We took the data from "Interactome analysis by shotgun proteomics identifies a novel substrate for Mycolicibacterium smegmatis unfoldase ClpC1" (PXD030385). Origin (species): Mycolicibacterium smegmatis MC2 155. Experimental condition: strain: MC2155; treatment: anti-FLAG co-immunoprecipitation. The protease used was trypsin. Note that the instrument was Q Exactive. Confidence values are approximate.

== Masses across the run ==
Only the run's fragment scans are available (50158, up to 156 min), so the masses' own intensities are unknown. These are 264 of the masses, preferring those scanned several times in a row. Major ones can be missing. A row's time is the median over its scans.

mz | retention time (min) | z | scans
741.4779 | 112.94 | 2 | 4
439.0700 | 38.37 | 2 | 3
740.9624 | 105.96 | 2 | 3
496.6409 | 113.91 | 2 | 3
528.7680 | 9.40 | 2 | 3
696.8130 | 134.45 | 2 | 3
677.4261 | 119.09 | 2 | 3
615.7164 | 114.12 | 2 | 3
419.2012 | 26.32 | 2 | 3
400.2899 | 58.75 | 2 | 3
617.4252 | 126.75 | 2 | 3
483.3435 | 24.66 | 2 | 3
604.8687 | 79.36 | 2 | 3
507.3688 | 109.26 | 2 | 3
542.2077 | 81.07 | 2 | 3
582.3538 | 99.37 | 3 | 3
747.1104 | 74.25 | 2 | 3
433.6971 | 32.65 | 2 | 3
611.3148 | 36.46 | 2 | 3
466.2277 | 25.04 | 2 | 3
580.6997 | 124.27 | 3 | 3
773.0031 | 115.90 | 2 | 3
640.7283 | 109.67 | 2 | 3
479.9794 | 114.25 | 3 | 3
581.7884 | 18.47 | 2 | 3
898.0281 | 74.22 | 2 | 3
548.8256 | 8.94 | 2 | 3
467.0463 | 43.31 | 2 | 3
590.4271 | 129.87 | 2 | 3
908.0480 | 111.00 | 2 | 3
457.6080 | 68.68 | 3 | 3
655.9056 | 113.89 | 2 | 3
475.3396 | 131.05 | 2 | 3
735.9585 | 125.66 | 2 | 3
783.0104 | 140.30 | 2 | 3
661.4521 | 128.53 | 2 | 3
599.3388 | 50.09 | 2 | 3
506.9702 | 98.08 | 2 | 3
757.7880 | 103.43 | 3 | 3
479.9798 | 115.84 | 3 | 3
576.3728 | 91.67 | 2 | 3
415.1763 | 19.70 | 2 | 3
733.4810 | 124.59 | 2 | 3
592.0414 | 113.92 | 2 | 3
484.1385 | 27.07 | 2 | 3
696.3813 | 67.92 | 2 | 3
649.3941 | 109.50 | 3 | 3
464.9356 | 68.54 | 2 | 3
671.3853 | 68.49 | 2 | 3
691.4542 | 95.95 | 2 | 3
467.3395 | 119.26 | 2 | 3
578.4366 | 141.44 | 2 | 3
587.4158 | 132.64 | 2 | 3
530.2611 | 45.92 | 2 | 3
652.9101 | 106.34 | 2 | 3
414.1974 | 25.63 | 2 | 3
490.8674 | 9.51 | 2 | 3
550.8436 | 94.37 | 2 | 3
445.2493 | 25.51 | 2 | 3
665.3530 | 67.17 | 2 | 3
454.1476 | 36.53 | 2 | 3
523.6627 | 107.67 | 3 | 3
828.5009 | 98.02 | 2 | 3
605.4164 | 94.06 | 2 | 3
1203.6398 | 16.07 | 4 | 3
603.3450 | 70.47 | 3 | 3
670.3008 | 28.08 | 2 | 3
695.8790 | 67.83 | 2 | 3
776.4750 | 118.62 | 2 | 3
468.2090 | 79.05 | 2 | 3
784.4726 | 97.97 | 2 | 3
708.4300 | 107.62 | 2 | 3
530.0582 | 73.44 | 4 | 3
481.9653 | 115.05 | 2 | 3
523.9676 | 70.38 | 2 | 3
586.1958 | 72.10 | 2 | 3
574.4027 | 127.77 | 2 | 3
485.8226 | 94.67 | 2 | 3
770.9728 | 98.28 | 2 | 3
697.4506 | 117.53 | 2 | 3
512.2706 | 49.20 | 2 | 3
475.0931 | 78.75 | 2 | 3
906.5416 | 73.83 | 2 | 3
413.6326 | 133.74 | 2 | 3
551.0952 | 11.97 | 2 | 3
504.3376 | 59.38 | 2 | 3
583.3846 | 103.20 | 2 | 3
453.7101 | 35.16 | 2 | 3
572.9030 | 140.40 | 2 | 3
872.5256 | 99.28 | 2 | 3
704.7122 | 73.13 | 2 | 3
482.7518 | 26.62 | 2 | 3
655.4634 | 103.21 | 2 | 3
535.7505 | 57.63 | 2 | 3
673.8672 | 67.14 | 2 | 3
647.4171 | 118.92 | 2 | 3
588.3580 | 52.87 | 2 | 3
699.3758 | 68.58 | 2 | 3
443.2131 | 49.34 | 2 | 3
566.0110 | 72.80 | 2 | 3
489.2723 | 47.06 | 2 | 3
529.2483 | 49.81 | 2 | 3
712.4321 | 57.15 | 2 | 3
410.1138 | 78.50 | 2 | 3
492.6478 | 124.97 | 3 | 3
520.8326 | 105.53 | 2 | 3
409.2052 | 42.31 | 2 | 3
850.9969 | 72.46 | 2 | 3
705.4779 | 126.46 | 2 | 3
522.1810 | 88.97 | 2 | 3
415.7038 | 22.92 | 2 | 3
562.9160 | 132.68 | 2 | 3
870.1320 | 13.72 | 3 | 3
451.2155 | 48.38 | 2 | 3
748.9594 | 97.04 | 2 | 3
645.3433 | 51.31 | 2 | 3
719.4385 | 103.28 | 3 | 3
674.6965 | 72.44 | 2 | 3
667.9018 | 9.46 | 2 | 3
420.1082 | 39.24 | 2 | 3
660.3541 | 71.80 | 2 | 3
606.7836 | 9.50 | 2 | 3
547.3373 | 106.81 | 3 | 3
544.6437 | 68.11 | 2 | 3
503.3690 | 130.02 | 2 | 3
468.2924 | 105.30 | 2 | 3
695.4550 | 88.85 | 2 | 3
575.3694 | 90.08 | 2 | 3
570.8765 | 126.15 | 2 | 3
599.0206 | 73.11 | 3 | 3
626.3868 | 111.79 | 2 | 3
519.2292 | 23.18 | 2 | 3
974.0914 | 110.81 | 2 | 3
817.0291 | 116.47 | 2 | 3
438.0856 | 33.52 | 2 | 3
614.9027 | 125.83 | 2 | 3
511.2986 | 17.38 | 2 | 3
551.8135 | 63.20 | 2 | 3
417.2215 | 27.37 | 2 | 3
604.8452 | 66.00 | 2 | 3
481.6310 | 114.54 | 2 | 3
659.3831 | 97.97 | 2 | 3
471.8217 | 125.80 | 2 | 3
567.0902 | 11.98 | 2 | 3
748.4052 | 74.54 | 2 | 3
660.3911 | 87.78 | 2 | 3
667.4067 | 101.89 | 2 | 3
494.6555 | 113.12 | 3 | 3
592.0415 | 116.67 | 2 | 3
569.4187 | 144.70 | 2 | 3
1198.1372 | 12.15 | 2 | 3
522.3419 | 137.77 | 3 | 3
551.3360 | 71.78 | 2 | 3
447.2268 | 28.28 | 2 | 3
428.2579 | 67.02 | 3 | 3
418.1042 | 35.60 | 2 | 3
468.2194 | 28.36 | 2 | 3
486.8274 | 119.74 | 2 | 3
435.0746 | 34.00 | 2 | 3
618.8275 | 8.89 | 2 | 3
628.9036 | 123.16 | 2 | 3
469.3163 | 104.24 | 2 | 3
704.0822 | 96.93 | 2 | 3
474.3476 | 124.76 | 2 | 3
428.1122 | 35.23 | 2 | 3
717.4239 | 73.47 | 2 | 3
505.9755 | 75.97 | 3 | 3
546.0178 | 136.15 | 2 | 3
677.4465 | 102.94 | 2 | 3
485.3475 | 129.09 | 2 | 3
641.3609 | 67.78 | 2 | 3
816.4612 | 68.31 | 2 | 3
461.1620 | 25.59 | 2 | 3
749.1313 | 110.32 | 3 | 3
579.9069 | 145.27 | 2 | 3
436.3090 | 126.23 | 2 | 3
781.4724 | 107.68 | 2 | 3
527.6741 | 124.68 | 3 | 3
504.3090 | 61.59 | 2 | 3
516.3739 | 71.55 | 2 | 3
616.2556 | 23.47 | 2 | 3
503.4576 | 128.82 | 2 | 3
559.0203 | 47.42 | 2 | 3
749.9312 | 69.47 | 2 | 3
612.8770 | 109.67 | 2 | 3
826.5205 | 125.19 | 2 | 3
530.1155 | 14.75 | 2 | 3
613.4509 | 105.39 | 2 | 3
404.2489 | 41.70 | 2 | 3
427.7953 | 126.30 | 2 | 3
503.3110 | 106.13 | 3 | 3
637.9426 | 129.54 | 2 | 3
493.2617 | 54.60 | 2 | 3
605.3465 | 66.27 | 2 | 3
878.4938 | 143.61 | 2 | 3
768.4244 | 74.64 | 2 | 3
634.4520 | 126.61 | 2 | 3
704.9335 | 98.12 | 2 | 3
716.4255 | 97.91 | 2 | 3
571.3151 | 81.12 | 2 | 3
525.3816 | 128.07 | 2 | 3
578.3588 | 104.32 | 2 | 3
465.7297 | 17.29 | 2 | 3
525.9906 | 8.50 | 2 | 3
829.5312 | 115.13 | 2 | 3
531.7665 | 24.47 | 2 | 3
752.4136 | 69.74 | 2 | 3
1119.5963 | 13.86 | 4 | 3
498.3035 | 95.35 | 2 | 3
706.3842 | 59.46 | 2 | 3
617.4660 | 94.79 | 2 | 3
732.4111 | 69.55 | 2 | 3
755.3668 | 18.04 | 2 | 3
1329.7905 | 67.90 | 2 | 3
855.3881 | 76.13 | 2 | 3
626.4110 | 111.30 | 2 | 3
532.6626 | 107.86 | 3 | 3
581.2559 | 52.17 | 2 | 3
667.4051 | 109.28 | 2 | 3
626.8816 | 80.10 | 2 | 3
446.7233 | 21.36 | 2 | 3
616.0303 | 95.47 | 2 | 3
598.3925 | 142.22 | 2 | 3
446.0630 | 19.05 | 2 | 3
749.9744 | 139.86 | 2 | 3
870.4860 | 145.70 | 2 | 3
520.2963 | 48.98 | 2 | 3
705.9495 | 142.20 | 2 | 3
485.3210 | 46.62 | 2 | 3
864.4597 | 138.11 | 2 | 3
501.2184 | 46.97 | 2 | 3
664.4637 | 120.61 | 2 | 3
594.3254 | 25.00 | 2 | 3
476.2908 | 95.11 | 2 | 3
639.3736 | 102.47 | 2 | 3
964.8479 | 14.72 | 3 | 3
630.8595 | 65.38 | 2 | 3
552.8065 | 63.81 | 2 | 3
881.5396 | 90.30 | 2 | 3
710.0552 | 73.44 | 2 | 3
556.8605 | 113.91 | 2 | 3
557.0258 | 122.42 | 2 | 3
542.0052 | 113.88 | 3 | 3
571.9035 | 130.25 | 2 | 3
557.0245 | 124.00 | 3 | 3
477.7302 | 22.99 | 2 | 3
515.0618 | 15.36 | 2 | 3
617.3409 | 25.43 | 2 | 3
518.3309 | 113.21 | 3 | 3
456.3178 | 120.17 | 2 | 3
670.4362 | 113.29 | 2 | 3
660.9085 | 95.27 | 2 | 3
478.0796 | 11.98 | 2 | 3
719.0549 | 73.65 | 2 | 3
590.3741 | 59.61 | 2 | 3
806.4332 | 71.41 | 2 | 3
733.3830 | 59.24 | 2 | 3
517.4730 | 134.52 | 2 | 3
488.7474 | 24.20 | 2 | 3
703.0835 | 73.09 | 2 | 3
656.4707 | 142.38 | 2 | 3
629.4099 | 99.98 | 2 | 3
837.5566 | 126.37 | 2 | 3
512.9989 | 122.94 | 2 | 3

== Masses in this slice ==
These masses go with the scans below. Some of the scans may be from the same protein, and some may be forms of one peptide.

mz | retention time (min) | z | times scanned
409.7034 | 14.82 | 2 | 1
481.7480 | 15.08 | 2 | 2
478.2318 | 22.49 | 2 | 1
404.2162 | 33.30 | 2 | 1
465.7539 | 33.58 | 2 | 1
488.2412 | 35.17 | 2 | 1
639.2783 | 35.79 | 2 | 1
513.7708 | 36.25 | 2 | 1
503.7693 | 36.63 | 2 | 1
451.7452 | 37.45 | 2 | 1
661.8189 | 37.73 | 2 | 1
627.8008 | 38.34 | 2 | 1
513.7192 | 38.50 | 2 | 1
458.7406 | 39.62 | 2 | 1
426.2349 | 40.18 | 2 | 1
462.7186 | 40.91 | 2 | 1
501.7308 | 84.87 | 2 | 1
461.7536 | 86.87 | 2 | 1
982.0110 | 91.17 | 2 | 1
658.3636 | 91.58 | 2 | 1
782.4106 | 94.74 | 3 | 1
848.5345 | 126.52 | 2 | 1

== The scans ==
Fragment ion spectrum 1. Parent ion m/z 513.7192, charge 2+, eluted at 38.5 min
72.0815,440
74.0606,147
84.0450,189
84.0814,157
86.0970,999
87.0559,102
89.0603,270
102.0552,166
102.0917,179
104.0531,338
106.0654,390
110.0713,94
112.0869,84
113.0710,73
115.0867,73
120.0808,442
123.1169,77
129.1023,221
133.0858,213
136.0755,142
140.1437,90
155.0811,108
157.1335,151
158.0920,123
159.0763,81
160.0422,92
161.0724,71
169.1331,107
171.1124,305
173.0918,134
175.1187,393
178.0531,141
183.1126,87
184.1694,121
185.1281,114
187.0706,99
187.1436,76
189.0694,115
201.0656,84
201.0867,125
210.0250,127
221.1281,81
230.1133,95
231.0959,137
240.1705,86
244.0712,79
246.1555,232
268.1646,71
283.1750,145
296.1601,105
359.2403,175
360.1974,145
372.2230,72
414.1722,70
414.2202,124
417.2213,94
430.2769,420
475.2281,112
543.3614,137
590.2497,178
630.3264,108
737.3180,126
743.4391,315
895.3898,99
Peptide call: MGTFDDNAR
Probability correct: 99%
Peaks accounted for: 175.1187: y1; 246.1555: y2; 360.1974: y3; 475.2281: y4; 590.2497: y5; 737.3180: y6; 895.3898: y8; 189.0694: b2; 158.0920: y1-NH3; 161.0724: a2; 74.0606: immonium T; 87.0559: immonium N; 104.0531: immonium M; 112.0869: immonium R-NH3; 120.0808: immonium F

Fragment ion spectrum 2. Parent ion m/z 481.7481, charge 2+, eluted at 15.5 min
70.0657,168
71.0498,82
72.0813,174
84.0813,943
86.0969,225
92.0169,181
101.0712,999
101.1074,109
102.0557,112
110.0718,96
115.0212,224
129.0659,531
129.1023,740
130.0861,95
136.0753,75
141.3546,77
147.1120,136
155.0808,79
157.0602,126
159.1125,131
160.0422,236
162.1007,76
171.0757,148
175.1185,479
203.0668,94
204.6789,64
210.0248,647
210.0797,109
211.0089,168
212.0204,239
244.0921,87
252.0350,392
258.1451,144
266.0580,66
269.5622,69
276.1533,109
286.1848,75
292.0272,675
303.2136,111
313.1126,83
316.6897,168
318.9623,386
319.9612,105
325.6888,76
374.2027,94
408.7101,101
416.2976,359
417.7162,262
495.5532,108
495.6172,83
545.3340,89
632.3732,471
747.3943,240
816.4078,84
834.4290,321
Peptide call: GASDSEIKR
Probability correct: 99%
Peaks accounted for: 175.1185: y1; 303.2136: y2; 416.2976: y3; 545.3340: y4; 632.3732: y5; 316.6897: y5 2+; 747.3943: y6; 374.2027: y6 2+; 834.4290: y7; 417.7162: y7 2+; 129.0659: b2; 286.1848: y2-NH3; 408.7101: y7-H2O 2+; 313.1126: b4-H2O; 101.0712: a2; 84.0813: immonium K-NH3; 86.0969: immonium L/I; 101.1074: immonium K; 102.0557: immonium E

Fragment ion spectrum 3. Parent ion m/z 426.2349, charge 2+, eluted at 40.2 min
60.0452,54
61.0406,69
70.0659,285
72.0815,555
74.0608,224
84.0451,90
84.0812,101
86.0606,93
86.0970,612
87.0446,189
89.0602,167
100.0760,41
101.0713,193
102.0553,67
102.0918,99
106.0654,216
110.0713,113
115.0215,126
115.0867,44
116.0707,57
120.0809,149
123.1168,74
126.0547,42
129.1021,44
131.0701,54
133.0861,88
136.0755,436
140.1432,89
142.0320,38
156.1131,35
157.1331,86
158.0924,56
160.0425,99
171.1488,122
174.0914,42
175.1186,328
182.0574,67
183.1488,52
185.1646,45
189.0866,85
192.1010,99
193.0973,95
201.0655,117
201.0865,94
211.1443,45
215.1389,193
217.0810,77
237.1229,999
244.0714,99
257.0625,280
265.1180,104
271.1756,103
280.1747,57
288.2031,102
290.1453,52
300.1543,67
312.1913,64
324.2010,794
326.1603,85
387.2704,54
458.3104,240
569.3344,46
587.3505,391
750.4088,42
Peptide call: TYEAVIR
Probability correct: 99%
Peaks accounted for: 175.1186: y1; 288.2031: y2; 387.2704: y3; 458.3104: y4; 587.3505: y5; 750.4088: y6; 265.1180: b2; 158.0924: y1-NH3; 271.1756: y2-NH3; 569.3344: y5-H2O; 74.0608: a1; 237.1229: a2; 201.0865: int EA; 300.1543: int EAV; 72.0815: immonium V; 84.0451: immonium E-H2O; 86.0970: immonium L/I; 102.0553: immonium E; 136.0755: immonium Y

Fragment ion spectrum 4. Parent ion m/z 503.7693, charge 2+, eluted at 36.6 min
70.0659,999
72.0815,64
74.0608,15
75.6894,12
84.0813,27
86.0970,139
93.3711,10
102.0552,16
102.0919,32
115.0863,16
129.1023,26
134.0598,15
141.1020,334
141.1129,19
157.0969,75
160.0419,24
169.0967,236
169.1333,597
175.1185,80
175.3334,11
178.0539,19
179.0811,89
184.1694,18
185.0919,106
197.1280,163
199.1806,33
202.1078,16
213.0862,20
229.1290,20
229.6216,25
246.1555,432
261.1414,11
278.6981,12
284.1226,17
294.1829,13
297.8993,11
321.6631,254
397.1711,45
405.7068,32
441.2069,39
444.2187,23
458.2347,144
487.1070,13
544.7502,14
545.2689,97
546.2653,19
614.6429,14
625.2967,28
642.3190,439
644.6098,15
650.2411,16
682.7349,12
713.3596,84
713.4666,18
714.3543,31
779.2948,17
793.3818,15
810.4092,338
Peptide call: PVPAPSPDAR
Probability correct: 99%
Peaks accounted for: 175.1185: y1; 246.1555: y2; 458.2347: y4; 545.2689: y5; 642.3190: y6; 321.6631: y6 2+; 713.3596: y7; 810.4092: y8; 405.7068: y8 2+; 197.1280: b2; 294.1829: b3; 229.1290: y2-NH3; 441.2069: y4-NH3; 625.2967: y6-NH3; 793.3818: y8-NH3; 169.1333: a2; 141.1020: int PA-CO; 157.0969: int PS-CO; 169.0967: int PA; 185.0919: int PS; 213.0862: int PD; 284.1226: int PDA; 397.1711: int PSPD; 70.0659: immonium P; 72.0815: immonium V

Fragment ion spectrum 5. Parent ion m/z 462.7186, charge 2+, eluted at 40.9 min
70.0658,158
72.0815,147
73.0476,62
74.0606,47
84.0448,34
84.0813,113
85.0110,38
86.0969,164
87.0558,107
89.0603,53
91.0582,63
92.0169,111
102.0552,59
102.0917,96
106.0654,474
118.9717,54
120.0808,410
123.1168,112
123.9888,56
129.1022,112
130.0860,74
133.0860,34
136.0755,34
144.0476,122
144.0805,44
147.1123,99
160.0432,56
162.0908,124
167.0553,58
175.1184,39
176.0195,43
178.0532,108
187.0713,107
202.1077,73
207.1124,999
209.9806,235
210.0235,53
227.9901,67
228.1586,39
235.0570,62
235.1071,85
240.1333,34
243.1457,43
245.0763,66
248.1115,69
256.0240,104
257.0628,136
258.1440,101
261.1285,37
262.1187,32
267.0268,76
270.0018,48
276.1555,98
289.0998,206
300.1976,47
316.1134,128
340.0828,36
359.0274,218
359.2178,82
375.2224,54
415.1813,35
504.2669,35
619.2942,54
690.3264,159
Peptide call: SFADEVEK
Probability correct: 99%
Peaks accounted for: 147.1123: y1; 276.1555: y2; 375.2224: y3; 504.2669: y4; 619.2942: y5; 690.3264: y6; 235.1071: b2; 129.1022: y1-H2O; 130.0860: y1-NH3; 258.1440: y2-H2O; 207.1124: a2; 316.1134: int ADE; 415.1813: int ADEV; 72.0815: immonium V; 84.0448: immonium E-H2O; 84.0813: immonium K-NH3; 102.0552: immonium E; 120.0808: immonium F

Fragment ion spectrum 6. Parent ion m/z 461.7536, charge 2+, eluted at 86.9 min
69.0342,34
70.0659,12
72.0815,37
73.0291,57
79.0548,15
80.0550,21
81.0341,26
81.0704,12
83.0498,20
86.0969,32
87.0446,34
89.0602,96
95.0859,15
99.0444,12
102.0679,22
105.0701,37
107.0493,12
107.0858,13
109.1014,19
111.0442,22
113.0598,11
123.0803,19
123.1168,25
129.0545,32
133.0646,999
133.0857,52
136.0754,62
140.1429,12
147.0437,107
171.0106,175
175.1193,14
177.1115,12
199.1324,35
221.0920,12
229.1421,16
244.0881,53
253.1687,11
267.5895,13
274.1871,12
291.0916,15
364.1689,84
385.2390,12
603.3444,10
Peptide call: YGVTVEVR
Probability correct: 90%
Peaks accounted for: 175.1193: y1; 274.1871: y2; 603.3444: y5; 221.0920: b2; 72.0815: immonium V; 136.0754: immonium Y

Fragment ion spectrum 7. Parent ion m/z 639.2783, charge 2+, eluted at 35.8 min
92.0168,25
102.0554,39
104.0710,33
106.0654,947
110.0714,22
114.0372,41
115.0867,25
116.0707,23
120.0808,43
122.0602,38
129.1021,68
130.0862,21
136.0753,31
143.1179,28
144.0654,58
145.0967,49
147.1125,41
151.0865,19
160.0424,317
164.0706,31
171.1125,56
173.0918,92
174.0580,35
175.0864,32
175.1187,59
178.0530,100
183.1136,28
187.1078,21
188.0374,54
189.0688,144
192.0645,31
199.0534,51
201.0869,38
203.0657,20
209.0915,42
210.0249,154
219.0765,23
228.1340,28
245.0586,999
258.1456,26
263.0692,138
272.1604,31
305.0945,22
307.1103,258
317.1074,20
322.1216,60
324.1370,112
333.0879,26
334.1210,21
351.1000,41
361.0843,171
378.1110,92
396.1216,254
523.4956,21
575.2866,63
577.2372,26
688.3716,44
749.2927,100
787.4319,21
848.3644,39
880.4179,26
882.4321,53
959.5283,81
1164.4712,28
Peptide call: LGGSDVGDDDAEK
Probability correct: 90%
Peaks accounted for: 147.1125: y1; 749.2927: y7; 848.3644: y8; 1164.4712: y12; 171.1125: b2; 228.1340: b3; 129.1021: y1-H2O; 130.0862: y1-NH3; 258.1456: y2-H2O; 143.1179: a2; 102.0554: immonium E

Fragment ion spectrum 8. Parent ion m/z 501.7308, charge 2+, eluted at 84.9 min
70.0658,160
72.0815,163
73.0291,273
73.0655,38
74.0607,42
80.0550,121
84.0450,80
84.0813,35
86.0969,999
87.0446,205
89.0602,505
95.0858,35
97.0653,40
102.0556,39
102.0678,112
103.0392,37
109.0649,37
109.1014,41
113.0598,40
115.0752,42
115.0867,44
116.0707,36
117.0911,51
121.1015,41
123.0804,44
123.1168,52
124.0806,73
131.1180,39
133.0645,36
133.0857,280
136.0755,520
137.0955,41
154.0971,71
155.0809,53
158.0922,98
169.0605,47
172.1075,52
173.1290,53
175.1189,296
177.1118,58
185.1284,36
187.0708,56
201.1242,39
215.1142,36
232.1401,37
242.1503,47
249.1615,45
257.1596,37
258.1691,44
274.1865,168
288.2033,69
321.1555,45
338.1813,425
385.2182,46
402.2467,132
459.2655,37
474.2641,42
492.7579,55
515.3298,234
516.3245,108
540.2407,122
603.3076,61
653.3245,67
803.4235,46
Peptide call: EGYISDYR
Probability correct: 98%
Peaks accounted for: 175.1189: y1; 338.1813: y2; 540.2407: y4; 653.3245: y5; 187.0708: b2; 158.0922: y1-NH3; 321.1555: y2-NH3; 169.0605: b2-H2O; 102.0556: a1; 84.0450: immonium E-H2O; 86.0969: immonium L/I; 136.0755: immonium Y

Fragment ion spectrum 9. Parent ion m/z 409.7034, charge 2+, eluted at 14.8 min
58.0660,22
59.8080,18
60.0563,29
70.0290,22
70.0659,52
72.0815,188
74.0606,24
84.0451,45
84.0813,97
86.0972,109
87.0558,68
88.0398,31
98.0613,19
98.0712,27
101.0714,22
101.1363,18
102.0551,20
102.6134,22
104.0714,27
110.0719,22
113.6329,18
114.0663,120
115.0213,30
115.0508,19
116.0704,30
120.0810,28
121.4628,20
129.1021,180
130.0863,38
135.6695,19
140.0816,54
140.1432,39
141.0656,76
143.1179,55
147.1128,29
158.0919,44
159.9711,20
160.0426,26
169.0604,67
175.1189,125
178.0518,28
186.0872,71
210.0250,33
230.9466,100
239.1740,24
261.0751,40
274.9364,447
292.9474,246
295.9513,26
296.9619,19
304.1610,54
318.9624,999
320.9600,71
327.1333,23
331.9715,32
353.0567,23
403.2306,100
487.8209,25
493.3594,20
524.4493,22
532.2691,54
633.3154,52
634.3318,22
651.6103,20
Peptide call: ANTEVER
Probability correct: 80%
Runners-up: something else, 20%
Peaks accounted for: 175.1189: y1; 304.1610: y2; 403.2306: y3; 532.2691: y4; 633.3154: y5; 186.0872: b2; 169.0604: b2-NH3; 158.0919: a2; 72.0815: immonium V; 74.0606: immonium T; 84.0451: immonium E-H2O; 87.0558: immonium N; 102.0551: immonium E

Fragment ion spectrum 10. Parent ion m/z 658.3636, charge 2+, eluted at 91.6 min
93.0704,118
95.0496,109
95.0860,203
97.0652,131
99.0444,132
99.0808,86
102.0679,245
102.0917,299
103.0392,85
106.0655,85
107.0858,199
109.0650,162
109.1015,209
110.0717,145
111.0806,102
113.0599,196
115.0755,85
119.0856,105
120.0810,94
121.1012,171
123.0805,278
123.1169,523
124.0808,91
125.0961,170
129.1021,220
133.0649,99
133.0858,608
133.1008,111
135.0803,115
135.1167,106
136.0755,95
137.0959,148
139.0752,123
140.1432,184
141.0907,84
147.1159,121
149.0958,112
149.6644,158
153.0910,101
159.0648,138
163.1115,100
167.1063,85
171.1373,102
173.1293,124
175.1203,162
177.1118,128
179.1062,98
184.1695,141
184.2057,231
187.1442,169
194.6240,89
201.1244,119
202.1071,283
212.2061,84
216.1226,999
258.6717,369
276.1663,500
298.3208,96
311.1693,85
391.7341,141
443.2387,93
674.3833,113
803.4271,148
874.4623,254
Peptide call: AGVTLAELIGDTR
Probability correct: 90%
Peaks accounted for: 175.1203: y1; 276.1663: y2; 674.3833: y6; 803.4271: y7; 874.4623: y8; 311.1693: b4-H2O

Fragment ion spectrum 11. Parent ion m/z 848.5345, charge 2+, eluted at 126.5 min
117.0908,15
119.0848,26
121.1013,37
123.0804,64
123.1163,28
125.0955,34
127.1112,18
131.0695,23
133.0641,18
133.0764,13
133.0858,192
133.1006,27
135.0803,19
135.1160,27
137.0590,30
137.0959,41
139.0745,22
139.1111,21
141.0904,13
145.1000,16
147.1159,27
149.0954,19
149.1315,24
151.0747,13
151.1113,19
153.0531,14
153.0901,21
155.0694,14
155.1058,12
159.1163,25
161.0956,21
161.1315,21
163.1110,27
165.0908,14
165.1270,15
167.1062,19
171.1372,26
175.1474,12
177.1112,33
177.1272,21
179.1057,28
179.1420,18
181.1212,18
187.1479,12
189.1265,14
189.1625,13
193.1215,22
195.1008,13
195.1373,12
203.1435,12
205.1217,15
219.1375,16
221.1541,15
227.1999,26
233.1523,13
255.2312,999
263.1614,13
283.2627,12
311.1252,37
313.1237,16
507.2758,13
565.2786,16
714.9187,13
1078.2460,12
Peptide call: unknown

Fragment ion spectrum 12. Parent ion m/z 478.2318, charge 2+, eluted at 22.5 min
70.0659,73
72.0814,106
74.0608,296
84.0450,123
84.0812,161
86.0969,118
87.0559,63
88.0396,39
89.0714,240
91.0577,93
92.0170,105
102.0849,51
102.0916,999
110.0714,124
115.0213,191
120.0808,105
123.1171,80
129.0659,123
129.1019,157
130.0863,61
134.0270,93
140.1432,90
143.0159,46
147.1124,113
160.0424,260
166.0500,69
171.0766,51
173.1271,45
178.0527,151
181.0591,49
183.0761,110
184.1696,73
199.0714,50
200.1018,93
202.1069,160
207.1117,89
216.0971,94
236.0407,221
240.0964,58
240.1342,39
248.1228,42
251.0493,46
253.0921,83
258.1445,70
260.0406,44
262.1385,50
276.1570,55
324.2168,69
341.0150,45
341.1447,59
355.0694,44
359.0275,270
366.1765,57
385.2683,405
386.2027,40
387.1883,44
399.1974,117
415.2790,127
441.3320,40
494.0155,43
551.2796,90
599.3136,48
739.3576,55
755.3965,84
Peptide call: TNSTFQEK via the M+1 peak
Probability correct: 65%
Runners-up: something else, 35%
Peaks accounted for: 147.1124: y1; 276.1570: y2; 551.2796: y4; 739.3576: y6; 216.0971: b2; 129.1019: y1-H2O; 130.0863: y1-NH3; 258.1445: y2-H2O; 386.2027: y3-H2O; 387.1883: y3-NH3; 199.0714: b2-NH3; 74.0608: a1; 84.0450: immonium E-H2O; 84.0812: immonium K-NH3; 87.0559: immonium N; 120.0808: immonium F

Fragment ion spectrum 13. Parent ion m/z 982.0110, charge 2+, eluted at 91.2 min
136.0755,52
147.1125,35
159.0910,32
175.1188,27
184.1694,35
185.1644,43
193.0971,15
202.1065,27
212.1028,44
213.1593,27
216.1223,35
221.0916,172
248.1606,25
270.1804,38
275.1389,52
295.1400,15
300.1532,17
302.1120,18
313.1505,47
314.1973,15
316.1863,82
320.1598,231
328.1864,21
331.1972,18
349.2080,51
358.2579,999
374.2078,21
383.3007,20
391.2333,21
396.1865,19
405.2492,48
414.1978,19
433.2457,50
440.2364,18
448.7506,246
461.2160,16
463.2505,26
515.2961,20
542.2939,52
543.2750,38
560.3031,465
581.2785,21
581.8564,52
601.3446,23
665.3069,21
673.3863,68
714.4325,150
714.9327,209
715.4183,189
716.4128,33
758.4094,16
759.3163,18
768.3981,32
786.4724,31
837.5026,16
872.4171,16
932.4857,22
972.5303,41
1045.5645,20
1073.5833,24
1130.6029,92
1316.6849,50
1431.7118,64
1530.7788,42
Peptide call: YGVIVDWGTGELLPNTTK
Probability correct: 99%
Peaks accounted for: 147.1125: y1; 248.1606: y2; 349.2080: y3; 463.2505: y4; 560.3031: y5; 673.3863: y6; 786.4724: y7; 972.5303: y9; 1073.5833: y10; 1130.6029: y11; 1316.6849: y12; 1431.7118: y13; 1530.7788: y14; 221.0916: b2; 320.1598: b3; 433.2457: b4; 331.1972: y3-H2O; 542.2939: y5-H2O; 543.2750: y5-NH3; 193.0971: a2; 405.2492: a4; 270.1804: int GVI; 295.1400: int PNT-H2O; 300.1532: int GEL; 313.1505: int PNT; 328.1864: int IVD; 414.1978: int PNTT; 136.0755: immonium Y; 159.0910: immonium W

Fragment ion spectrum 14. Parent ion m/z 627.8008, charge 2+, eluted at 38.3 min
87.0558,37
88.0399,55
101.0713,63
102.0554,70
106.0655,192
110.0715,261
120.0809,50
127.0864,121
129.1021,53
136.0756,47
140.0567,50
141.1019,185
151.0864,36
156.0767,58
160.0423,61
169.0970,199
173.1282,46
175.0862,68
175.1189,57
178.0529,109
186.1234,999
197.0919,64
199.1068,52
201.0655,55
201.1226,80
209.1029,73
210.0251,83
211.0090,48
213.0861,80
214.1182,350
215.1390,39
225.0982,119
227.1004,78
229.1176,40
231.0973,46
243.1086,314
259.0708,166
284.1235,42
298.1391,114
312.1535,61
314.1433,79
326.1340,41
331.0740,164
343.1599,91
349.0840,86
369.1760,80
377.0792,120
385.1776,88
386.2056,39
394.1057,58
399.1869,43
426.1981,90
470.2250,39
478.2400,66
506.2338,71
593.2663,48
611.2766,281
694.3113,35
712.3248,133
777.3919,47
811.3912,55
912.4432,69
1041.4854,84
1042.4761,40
Peptide call: NVETVTPEAAHS
Probability correct: 99%
Peaks accounted for: 243.1086: y2; 314.1433: y3; 385.1776: y4; 611.2766: y6; 712.3248: y7; 811.3912: y8; 912.4432: y9; 1041.4854: y10; 214.1182: b2; 343.1599: b3; 88.0399: y1-H2O; 225.0982: y2-H2O; 593.2663: y6-H2O; 694.3113: y7-H2O; 197.0919: b2-NH3; 326.1340: b3-NH3; 426.1981: b4-H2O; 87.0558: a1; 186.1234: a2; 173.1282: int TV-CO; 199.1068: int TP; 201.1226: int TV; 209.1029: int AH; 213.0861: int ET-H2O; 227.1004: int PE; 229.1176: int VE; 231.0973: int ET; 298.1391: int PEA; 369.1760: int PEAA; 399.1869: int TPEA; 506.2338: int PEAAH; 102.0554: immonium E; 110.0715: immonium H

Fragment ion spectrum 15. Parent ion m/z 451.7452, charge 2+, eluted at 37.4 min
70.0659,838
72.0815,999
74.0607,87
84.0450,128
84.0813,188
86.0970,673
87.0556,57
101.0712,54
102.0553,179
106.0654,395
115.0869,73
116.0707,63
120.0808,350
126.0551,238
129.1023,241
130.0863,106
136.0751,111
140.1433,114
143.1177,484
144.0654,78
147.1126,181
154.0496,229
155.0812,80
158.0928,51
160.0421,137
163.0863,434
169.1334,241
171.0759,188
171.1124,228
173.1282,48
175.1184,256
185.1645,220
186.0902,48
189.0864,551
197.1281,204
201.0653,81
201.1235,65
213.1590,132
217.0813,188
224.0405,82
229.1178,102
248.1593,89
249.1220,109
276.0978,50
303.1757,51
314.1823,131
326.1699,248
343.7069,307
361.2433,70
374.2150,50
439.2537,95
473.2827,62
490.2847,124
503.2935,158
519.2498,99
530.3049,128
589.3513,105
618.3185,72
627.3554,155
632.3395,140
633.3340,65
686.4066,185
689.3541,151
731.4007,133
Peptide call: SEPVELTK
Probability correct: 99%
Peaks accounted for: 147.1126: y1; 248.1593: y2; 361.2433: y3; 490.2847: y4; 589.3513: y5; 686.4066: y6; 343.7069: y6 2+; 217.0813: b2; 129.1023: y1-H2O; 130.0863: y1-NH3; 189.0864: a2; 326.1699: int EPV; 439.2537: int PVEL; 70.0659: immonium P; 72.0815: immonium V; 74.0607: immonium T; 84.0450: immonium E-H2O; 84.0813: immonium K-NH3; 86.0970: immonium L/I; 102.0553: immonium E

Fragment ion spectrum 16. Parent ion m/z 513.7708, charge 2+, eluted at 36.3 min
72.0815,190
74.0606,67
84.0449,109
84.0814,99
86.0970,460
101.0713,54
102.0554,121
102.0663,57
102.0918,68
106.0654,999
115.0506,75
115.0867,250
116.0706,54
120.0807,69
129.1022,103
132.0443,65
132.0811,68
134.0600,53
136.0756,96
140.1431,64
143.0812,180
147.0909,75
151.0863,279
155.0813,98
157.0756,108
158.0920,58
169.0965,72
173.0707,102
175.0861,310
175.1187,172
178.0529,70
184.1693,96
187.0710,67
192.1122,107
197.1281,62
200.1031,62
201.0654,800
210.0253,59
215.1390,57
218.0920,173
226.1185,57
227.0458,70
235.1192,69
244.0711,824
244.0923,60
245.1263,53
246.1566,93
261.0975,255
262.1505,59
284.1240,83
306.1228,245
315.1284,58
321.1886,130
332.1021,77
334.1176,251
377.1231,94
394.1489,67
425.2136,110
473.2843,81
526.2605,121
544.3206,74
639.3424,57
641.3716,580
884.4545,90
Peptide call: AAGGEPAGLGAR
Probability correct: 99%
Peaks accounted for: 175.1187: y1; 246.1566: y2; 473.2843: y5; 544.3206: y6; 641.3716: y7; 321.1886: y7 2+; 884.4545: y10; 143.0812: b2; 200.1031: b3; 158.0920: y1-NH3; 115.0867: a2; 226.1185: int PAG; 244.0923: int GGE; 284.1240: int GEP; 315.1284: int AGGE; 84.0449: immonium E-H2O; 86.0970: immonium L/I; 102.0554: immonium E

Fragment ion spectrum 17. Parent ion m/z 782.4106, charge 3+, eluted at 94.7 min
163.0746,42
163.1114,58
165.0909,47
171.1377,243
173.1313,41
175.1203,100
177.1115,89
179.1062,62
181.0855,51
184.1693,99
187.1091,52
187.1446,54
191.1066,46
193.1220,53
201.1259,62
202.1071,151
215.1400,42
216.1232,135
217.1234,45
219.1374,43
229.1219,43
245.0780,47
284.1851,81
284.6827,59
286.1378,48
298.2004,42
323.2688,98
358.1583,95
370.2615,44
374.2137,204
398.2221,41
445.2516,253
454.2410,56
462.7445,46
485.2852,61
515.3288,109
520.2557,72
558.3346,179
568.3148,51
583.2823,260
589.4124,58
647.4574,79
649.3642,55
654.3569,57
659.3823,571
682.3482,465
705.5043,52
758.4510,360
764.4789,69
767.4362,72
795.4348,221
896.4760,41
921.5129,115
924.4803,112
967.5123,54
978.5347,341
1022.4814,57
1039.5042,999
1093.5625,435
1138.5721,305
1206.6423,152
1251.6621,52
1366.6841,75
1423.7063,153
Peptide call: RAPEEVLEDVIDGYVTIAGAAR via the M+1 peak
Probability correct: 99%
Peaks accounted for: 175.1203: y1; 374.2137: y4; 445.2516: y5; 558.3346: y6; 659.3823: y7; 758.4510: y8; 921.5129: y9; 978.5347: y10; 1093.5625: y11; 1206.6423: y12; 454.2410: b4; 583.2823: b5; 682.3482: b6; 795.4348: b7; 398.2221: b7 2+; 924.4803: b8; 462.7445: b8 2+; 1039.5042: b9; 520.2557: b9 2+; 1138.5721: b10; 1251.6621: b11; 1366.6841: b12; 1423.7063: b13; 1022.4814: b9-NH3; 654.3569: a6; 767.4362: a7; 187.1446: int TI-CO; 215.1400: int TI; 245.0780: int ED; 286.1378: int IDG; 358.1583: int EEV

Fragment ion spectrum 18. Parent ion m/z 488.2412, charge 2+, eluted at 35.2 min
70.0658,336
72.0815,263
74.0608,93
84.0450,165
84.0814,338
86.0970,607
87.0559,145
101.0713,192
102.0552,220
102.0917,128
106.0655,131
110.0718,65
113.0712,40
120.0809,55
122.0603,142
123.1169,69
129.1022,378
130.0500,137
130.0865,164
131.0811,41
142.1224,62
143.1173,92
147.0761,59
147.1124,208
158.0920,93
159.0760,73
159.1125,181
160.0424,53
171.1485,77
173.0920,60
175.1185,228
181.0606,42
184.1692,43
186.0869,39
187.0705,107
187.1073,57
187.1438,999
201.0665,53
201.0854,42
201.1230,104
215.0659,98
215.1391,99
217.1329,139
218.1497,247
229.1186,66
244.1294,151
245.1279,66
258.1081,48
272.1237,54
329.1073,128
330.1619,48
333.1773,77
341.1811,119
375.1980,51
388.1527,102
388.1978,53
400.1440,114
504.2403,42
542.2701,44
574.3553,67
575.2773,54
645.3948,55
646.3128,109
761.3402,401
Peptide call: TIDAAEAER
Probability correct: 99%
Peaks accounted for: 175.1185: y1; 375.1980: y3; 504.2403: y4; 575.2773: y5; 646.3128: y6; 761.3402: y7; 215.1391: b2; 330.1619: b3; 158.0920: y1-NH3; 74.0608: a1; 187.1438: a2; 258.1081: int DAA; 272.1237: int AAE; 84.0450: immonium E-H2O; 86.0970: immonium L/I; 102.0552: immonium E

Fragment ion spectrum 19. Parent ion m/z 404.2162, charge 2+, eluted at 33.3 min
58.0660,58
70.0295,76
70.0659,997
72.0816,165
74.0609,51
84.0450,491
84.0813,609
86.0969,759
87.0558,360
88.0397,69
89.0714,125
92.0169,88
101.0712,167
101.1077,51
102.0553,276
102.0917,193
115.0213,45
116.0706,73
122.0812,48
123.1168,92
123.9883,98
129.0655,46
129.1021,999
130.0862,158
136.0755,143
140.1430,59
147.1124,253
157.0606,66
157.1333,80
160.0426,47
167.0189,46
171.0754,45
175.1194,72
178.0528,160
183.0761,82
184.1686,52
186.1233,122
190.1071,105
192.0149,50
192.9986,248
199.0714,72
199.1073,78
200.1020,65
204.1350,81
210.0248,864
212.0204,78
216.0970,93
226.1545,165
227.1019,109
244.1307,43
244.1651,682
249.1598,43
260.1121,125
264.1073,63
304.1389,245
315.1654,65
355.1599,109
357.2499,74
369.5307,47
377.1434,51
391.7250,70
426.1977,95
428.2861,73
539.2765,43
Peptide call: no peptide assigned

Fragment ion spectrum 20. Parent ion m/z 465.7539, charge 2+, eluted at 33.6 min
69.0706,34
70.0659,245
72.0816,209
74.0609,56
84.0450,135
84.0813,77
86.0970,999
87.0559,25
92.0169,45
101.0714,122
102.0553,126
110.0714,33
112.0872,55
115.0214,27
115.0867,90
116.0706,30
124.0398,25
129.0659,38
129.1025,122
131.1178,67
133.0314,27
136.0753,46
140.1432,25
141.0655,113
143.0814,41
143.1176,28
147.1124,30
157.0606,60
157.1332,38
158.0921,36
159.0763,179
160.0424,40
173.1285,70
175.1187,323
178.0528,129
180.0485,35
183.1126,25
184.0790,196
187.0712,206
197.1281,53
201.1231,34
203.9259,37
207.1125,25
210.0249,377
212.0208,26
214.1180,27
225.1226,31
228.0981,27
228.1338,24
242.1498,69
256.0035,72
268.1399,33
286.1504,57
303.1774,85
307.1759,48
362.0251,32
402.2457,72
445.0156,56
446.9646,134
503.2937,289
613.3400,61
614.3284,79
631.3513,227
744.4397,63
Peptide call: GEIQTVQR
Probability correct: 99%
Peaks accounted for: 175.1187: y1; 303.1774: y2; 402.2457: y3; 503.2937: y4; 631.3513: y5; 744.4397: y6; 187.0712: b2; 158.0921: y1-NH3; 286.1504: y2-NH3; 613.3400: y5-H2O; 614.3284: y5-NH3; 307.1759: y5-H2O 2+; 159.0763: a2; 173.1285: int TV-CO; 183.1126: int TV-H2O; 201.1231: int TV; 228.1338: int VQ; 242.1498: int IQ; 72.0816: immonium V; 74.0609: immonium T; 84.0450: immonium E-H2O; 86.0970: immonium L/I; 101.0714: immonium Q; 102.0553: immonium E; 112.0872: immonium R-NH3

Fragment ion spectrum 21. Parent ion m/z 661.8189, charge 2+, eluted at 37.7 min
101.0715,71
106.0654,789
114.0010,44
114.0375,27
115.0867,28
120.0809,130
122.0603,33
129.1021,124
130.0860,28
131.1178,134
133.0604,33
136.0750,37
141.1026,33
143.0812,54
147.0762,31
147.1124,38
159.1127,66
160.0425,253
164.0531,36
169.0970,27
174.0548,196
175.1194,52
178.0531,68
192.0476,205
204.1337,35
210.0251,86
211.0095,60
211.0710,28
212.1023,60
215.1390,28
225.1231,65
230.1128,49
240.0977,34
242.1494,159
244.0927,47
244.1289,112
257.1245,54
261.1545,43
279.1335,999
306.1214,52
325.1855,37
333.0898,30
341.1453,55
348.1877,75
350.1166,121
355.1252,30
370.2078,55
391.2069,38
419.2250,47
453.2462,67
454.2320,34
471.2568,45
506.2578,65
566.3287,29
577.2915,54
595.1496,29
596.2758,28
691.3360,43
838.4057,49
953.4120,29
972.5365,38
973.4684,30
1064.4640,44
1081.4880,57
Peptide call: IQQDFNASASGGK
Probability correct: 99%
Peaks accounted for: 147.1124: y1; 204.1337: y2; 261.1545: y3; 348.1877: y4; 419.2250: y5; 506.2578: y6; 577.2915: y7; 691.3360: y8; 838.4057: y9; 1081.4880: y11; 242.1494: b2; 370.2078: b3; 129.1021: y1-H2O; 130.0860: y1-NH3; 244.1289: y3-NH3; 1064.4640: y11-NH3; 596.2758: y12-H2O 2+; 225.1231: b2-NH3; 212.1023: int ASA-H2O; 230.1128: int ASA; 101.0715: immonium Q; 120.0809: immonium F

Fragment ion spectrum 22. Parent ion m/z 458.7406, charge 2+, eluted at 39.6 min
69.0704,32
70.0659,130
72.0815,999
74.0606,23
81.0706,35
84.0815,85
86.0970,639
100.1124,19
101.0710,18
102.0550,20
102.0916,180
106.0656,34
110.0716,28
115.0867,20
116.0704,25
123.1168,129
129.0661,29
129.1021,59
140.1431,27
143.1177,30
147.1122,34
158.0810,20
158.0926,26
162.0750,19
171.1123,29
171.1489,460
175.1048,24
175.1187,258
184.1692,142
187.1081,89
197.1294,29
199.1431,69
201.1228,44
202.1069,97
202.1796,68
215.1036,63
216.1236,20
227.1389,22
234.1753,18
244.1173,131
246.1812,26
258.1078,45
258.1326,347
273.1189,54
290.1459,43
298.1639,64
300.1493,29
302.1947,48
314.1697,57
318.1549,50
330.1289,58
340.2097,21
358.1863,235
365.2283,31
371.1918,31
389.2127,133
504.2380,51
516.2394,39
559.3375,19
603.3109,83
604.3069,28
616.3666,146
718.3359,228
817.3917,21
Peptide call: VVDVDVDR
Probability correct: 99%
Peaks accounted for: 175.1187: y1; 290.1459: y2; 389.2127: y3; 504.2380: y4; 603.3109: y5; 718.3359: y6; 817.3917: y7; 199.1431: b2; 314.1697: b3; 158.0926: y1-NH3; 273.1189: y2-NH3; 171.1489: a2; 187.1081: int VD-CO; 215.1036: int VD; 330.1289: int DVD; 72.0815: immonium V

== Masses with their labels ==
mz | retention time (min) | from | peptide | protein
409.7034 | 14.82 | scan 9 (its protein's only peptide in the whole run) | ANTEVER (uncertain) | Conserved transmembrane protein (I7G0B0), if the peptide is right (rests on one peptide)
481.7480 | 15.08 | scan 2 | GASDSEIKR | dnaJ2
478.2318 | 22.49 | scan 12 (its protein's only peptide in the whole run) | TNSTFQEK via the M+1 peak (uncertain) | Esterase (I7GFQ8), if the peptide is right (rests on one peptide)
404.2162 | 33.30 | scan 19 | unassigned | -
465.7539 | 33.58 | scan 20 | GEIQTVQR | dnaJ2
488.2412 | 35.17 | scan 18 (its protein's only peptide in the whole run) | TIDAAEAER | Probable enoyl-CoA hydratase echA8 (A0R2Y5) (rests on one peptide)
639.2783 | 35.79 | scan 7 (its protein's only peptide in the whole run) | LGGSDVGDDDAEK | secA2 (rests on one peptide)
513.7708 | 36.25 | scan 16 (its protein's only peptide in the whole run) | AAGGEPAGLGAR | gcvT (rests on one peptide)
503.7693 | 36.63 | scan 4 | PVPAPSPDAR | NADP-dependent 3-hydroxy acid dehydrogenase YdfG (I7GCS8)
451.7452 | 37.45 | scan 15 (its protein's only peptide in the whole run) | SEPVELTK | clpX (rests on one peptide)
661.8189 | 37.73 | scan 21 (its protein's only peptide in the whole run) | IQQDFNASASGGK | katG2 (rests on one peptide)
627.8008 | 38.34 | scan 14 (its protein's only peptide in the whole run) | NVETVTPEAAHS | Oligopeptide transport ATP-binding protein AppF (A0QQ61) (rests on one peptide)
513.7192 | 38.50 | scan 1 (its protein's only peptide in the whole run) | MGTFDDNAR | nadE (rests on one peptide)
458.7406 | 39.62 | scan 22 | VVDVDVDR | RNA binding protein, contains S1 domain (Putative transcriptional accessory protein, RNA binding) (I7G9M1)
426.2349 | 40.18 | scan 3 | TYEAVIR | leuA
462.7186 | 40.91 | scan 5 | SFADEVEK | leuA
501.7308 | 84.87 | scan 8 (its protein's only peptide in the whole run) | EGYISDYR | rpsH (rests on one peptide)
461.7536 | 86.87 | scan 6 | YGVTVEVR | NADP-dependent 3-hydroxy acid dehydrogenase YdfG (I7GCS8)
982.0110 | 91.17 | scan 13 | YGVIVDWGTGELLPNTTK | N-methylhydantoinase (I7GB01)
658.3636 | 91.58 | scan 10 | AGVTLAELIGDTR | RNA binding protein, contains S1 domain (Putative transcriptional accessory protein, RNA binding) (I7G9M1)
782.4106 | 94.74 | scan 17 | RAPEEVLEDVIDGYVTIAGAAR via the M+1 peak | N-methylhydantoinase (I7GB01)
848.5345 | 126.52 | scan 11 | unassigned | -

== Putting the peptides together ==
- Scans 2 and 20: 2 peptides of Chaperone protein DnaJ (dnaJ2, I7GCC0). These scans cover residues 14-22 and 165-172 of its 381 residues.
- Scans 3 and 5: 2 peptides of 2-isopropylmalate synthase (leuA, I7GGA0). These scans cover residues 46-53 and 419-425 of its 602 residues.
- Scans 4 and 6: 2 peptides of NADP-dependent 3-hydroxy acid dehydrogenase YdfG (MSMEI_4605, I7GCS8). These scans cover residues 2-11 and 57-64 of its 268 residues.
- Scans 10 and 22: 2 peptides of RNA binding protein, contains S1 domain (Putative transcriptional accessory protein, RNA binding) (MSMEI_2765, I7G9M1). These scans cover residues 594-606 and 716-723 of its 800 residues.
- Scans 13 and 17: 2 peptides of N-methylhydantoinase (MSMEI_3878, I7GB01). These scans cover residues 540-561 and 624-641 of its 656 residues.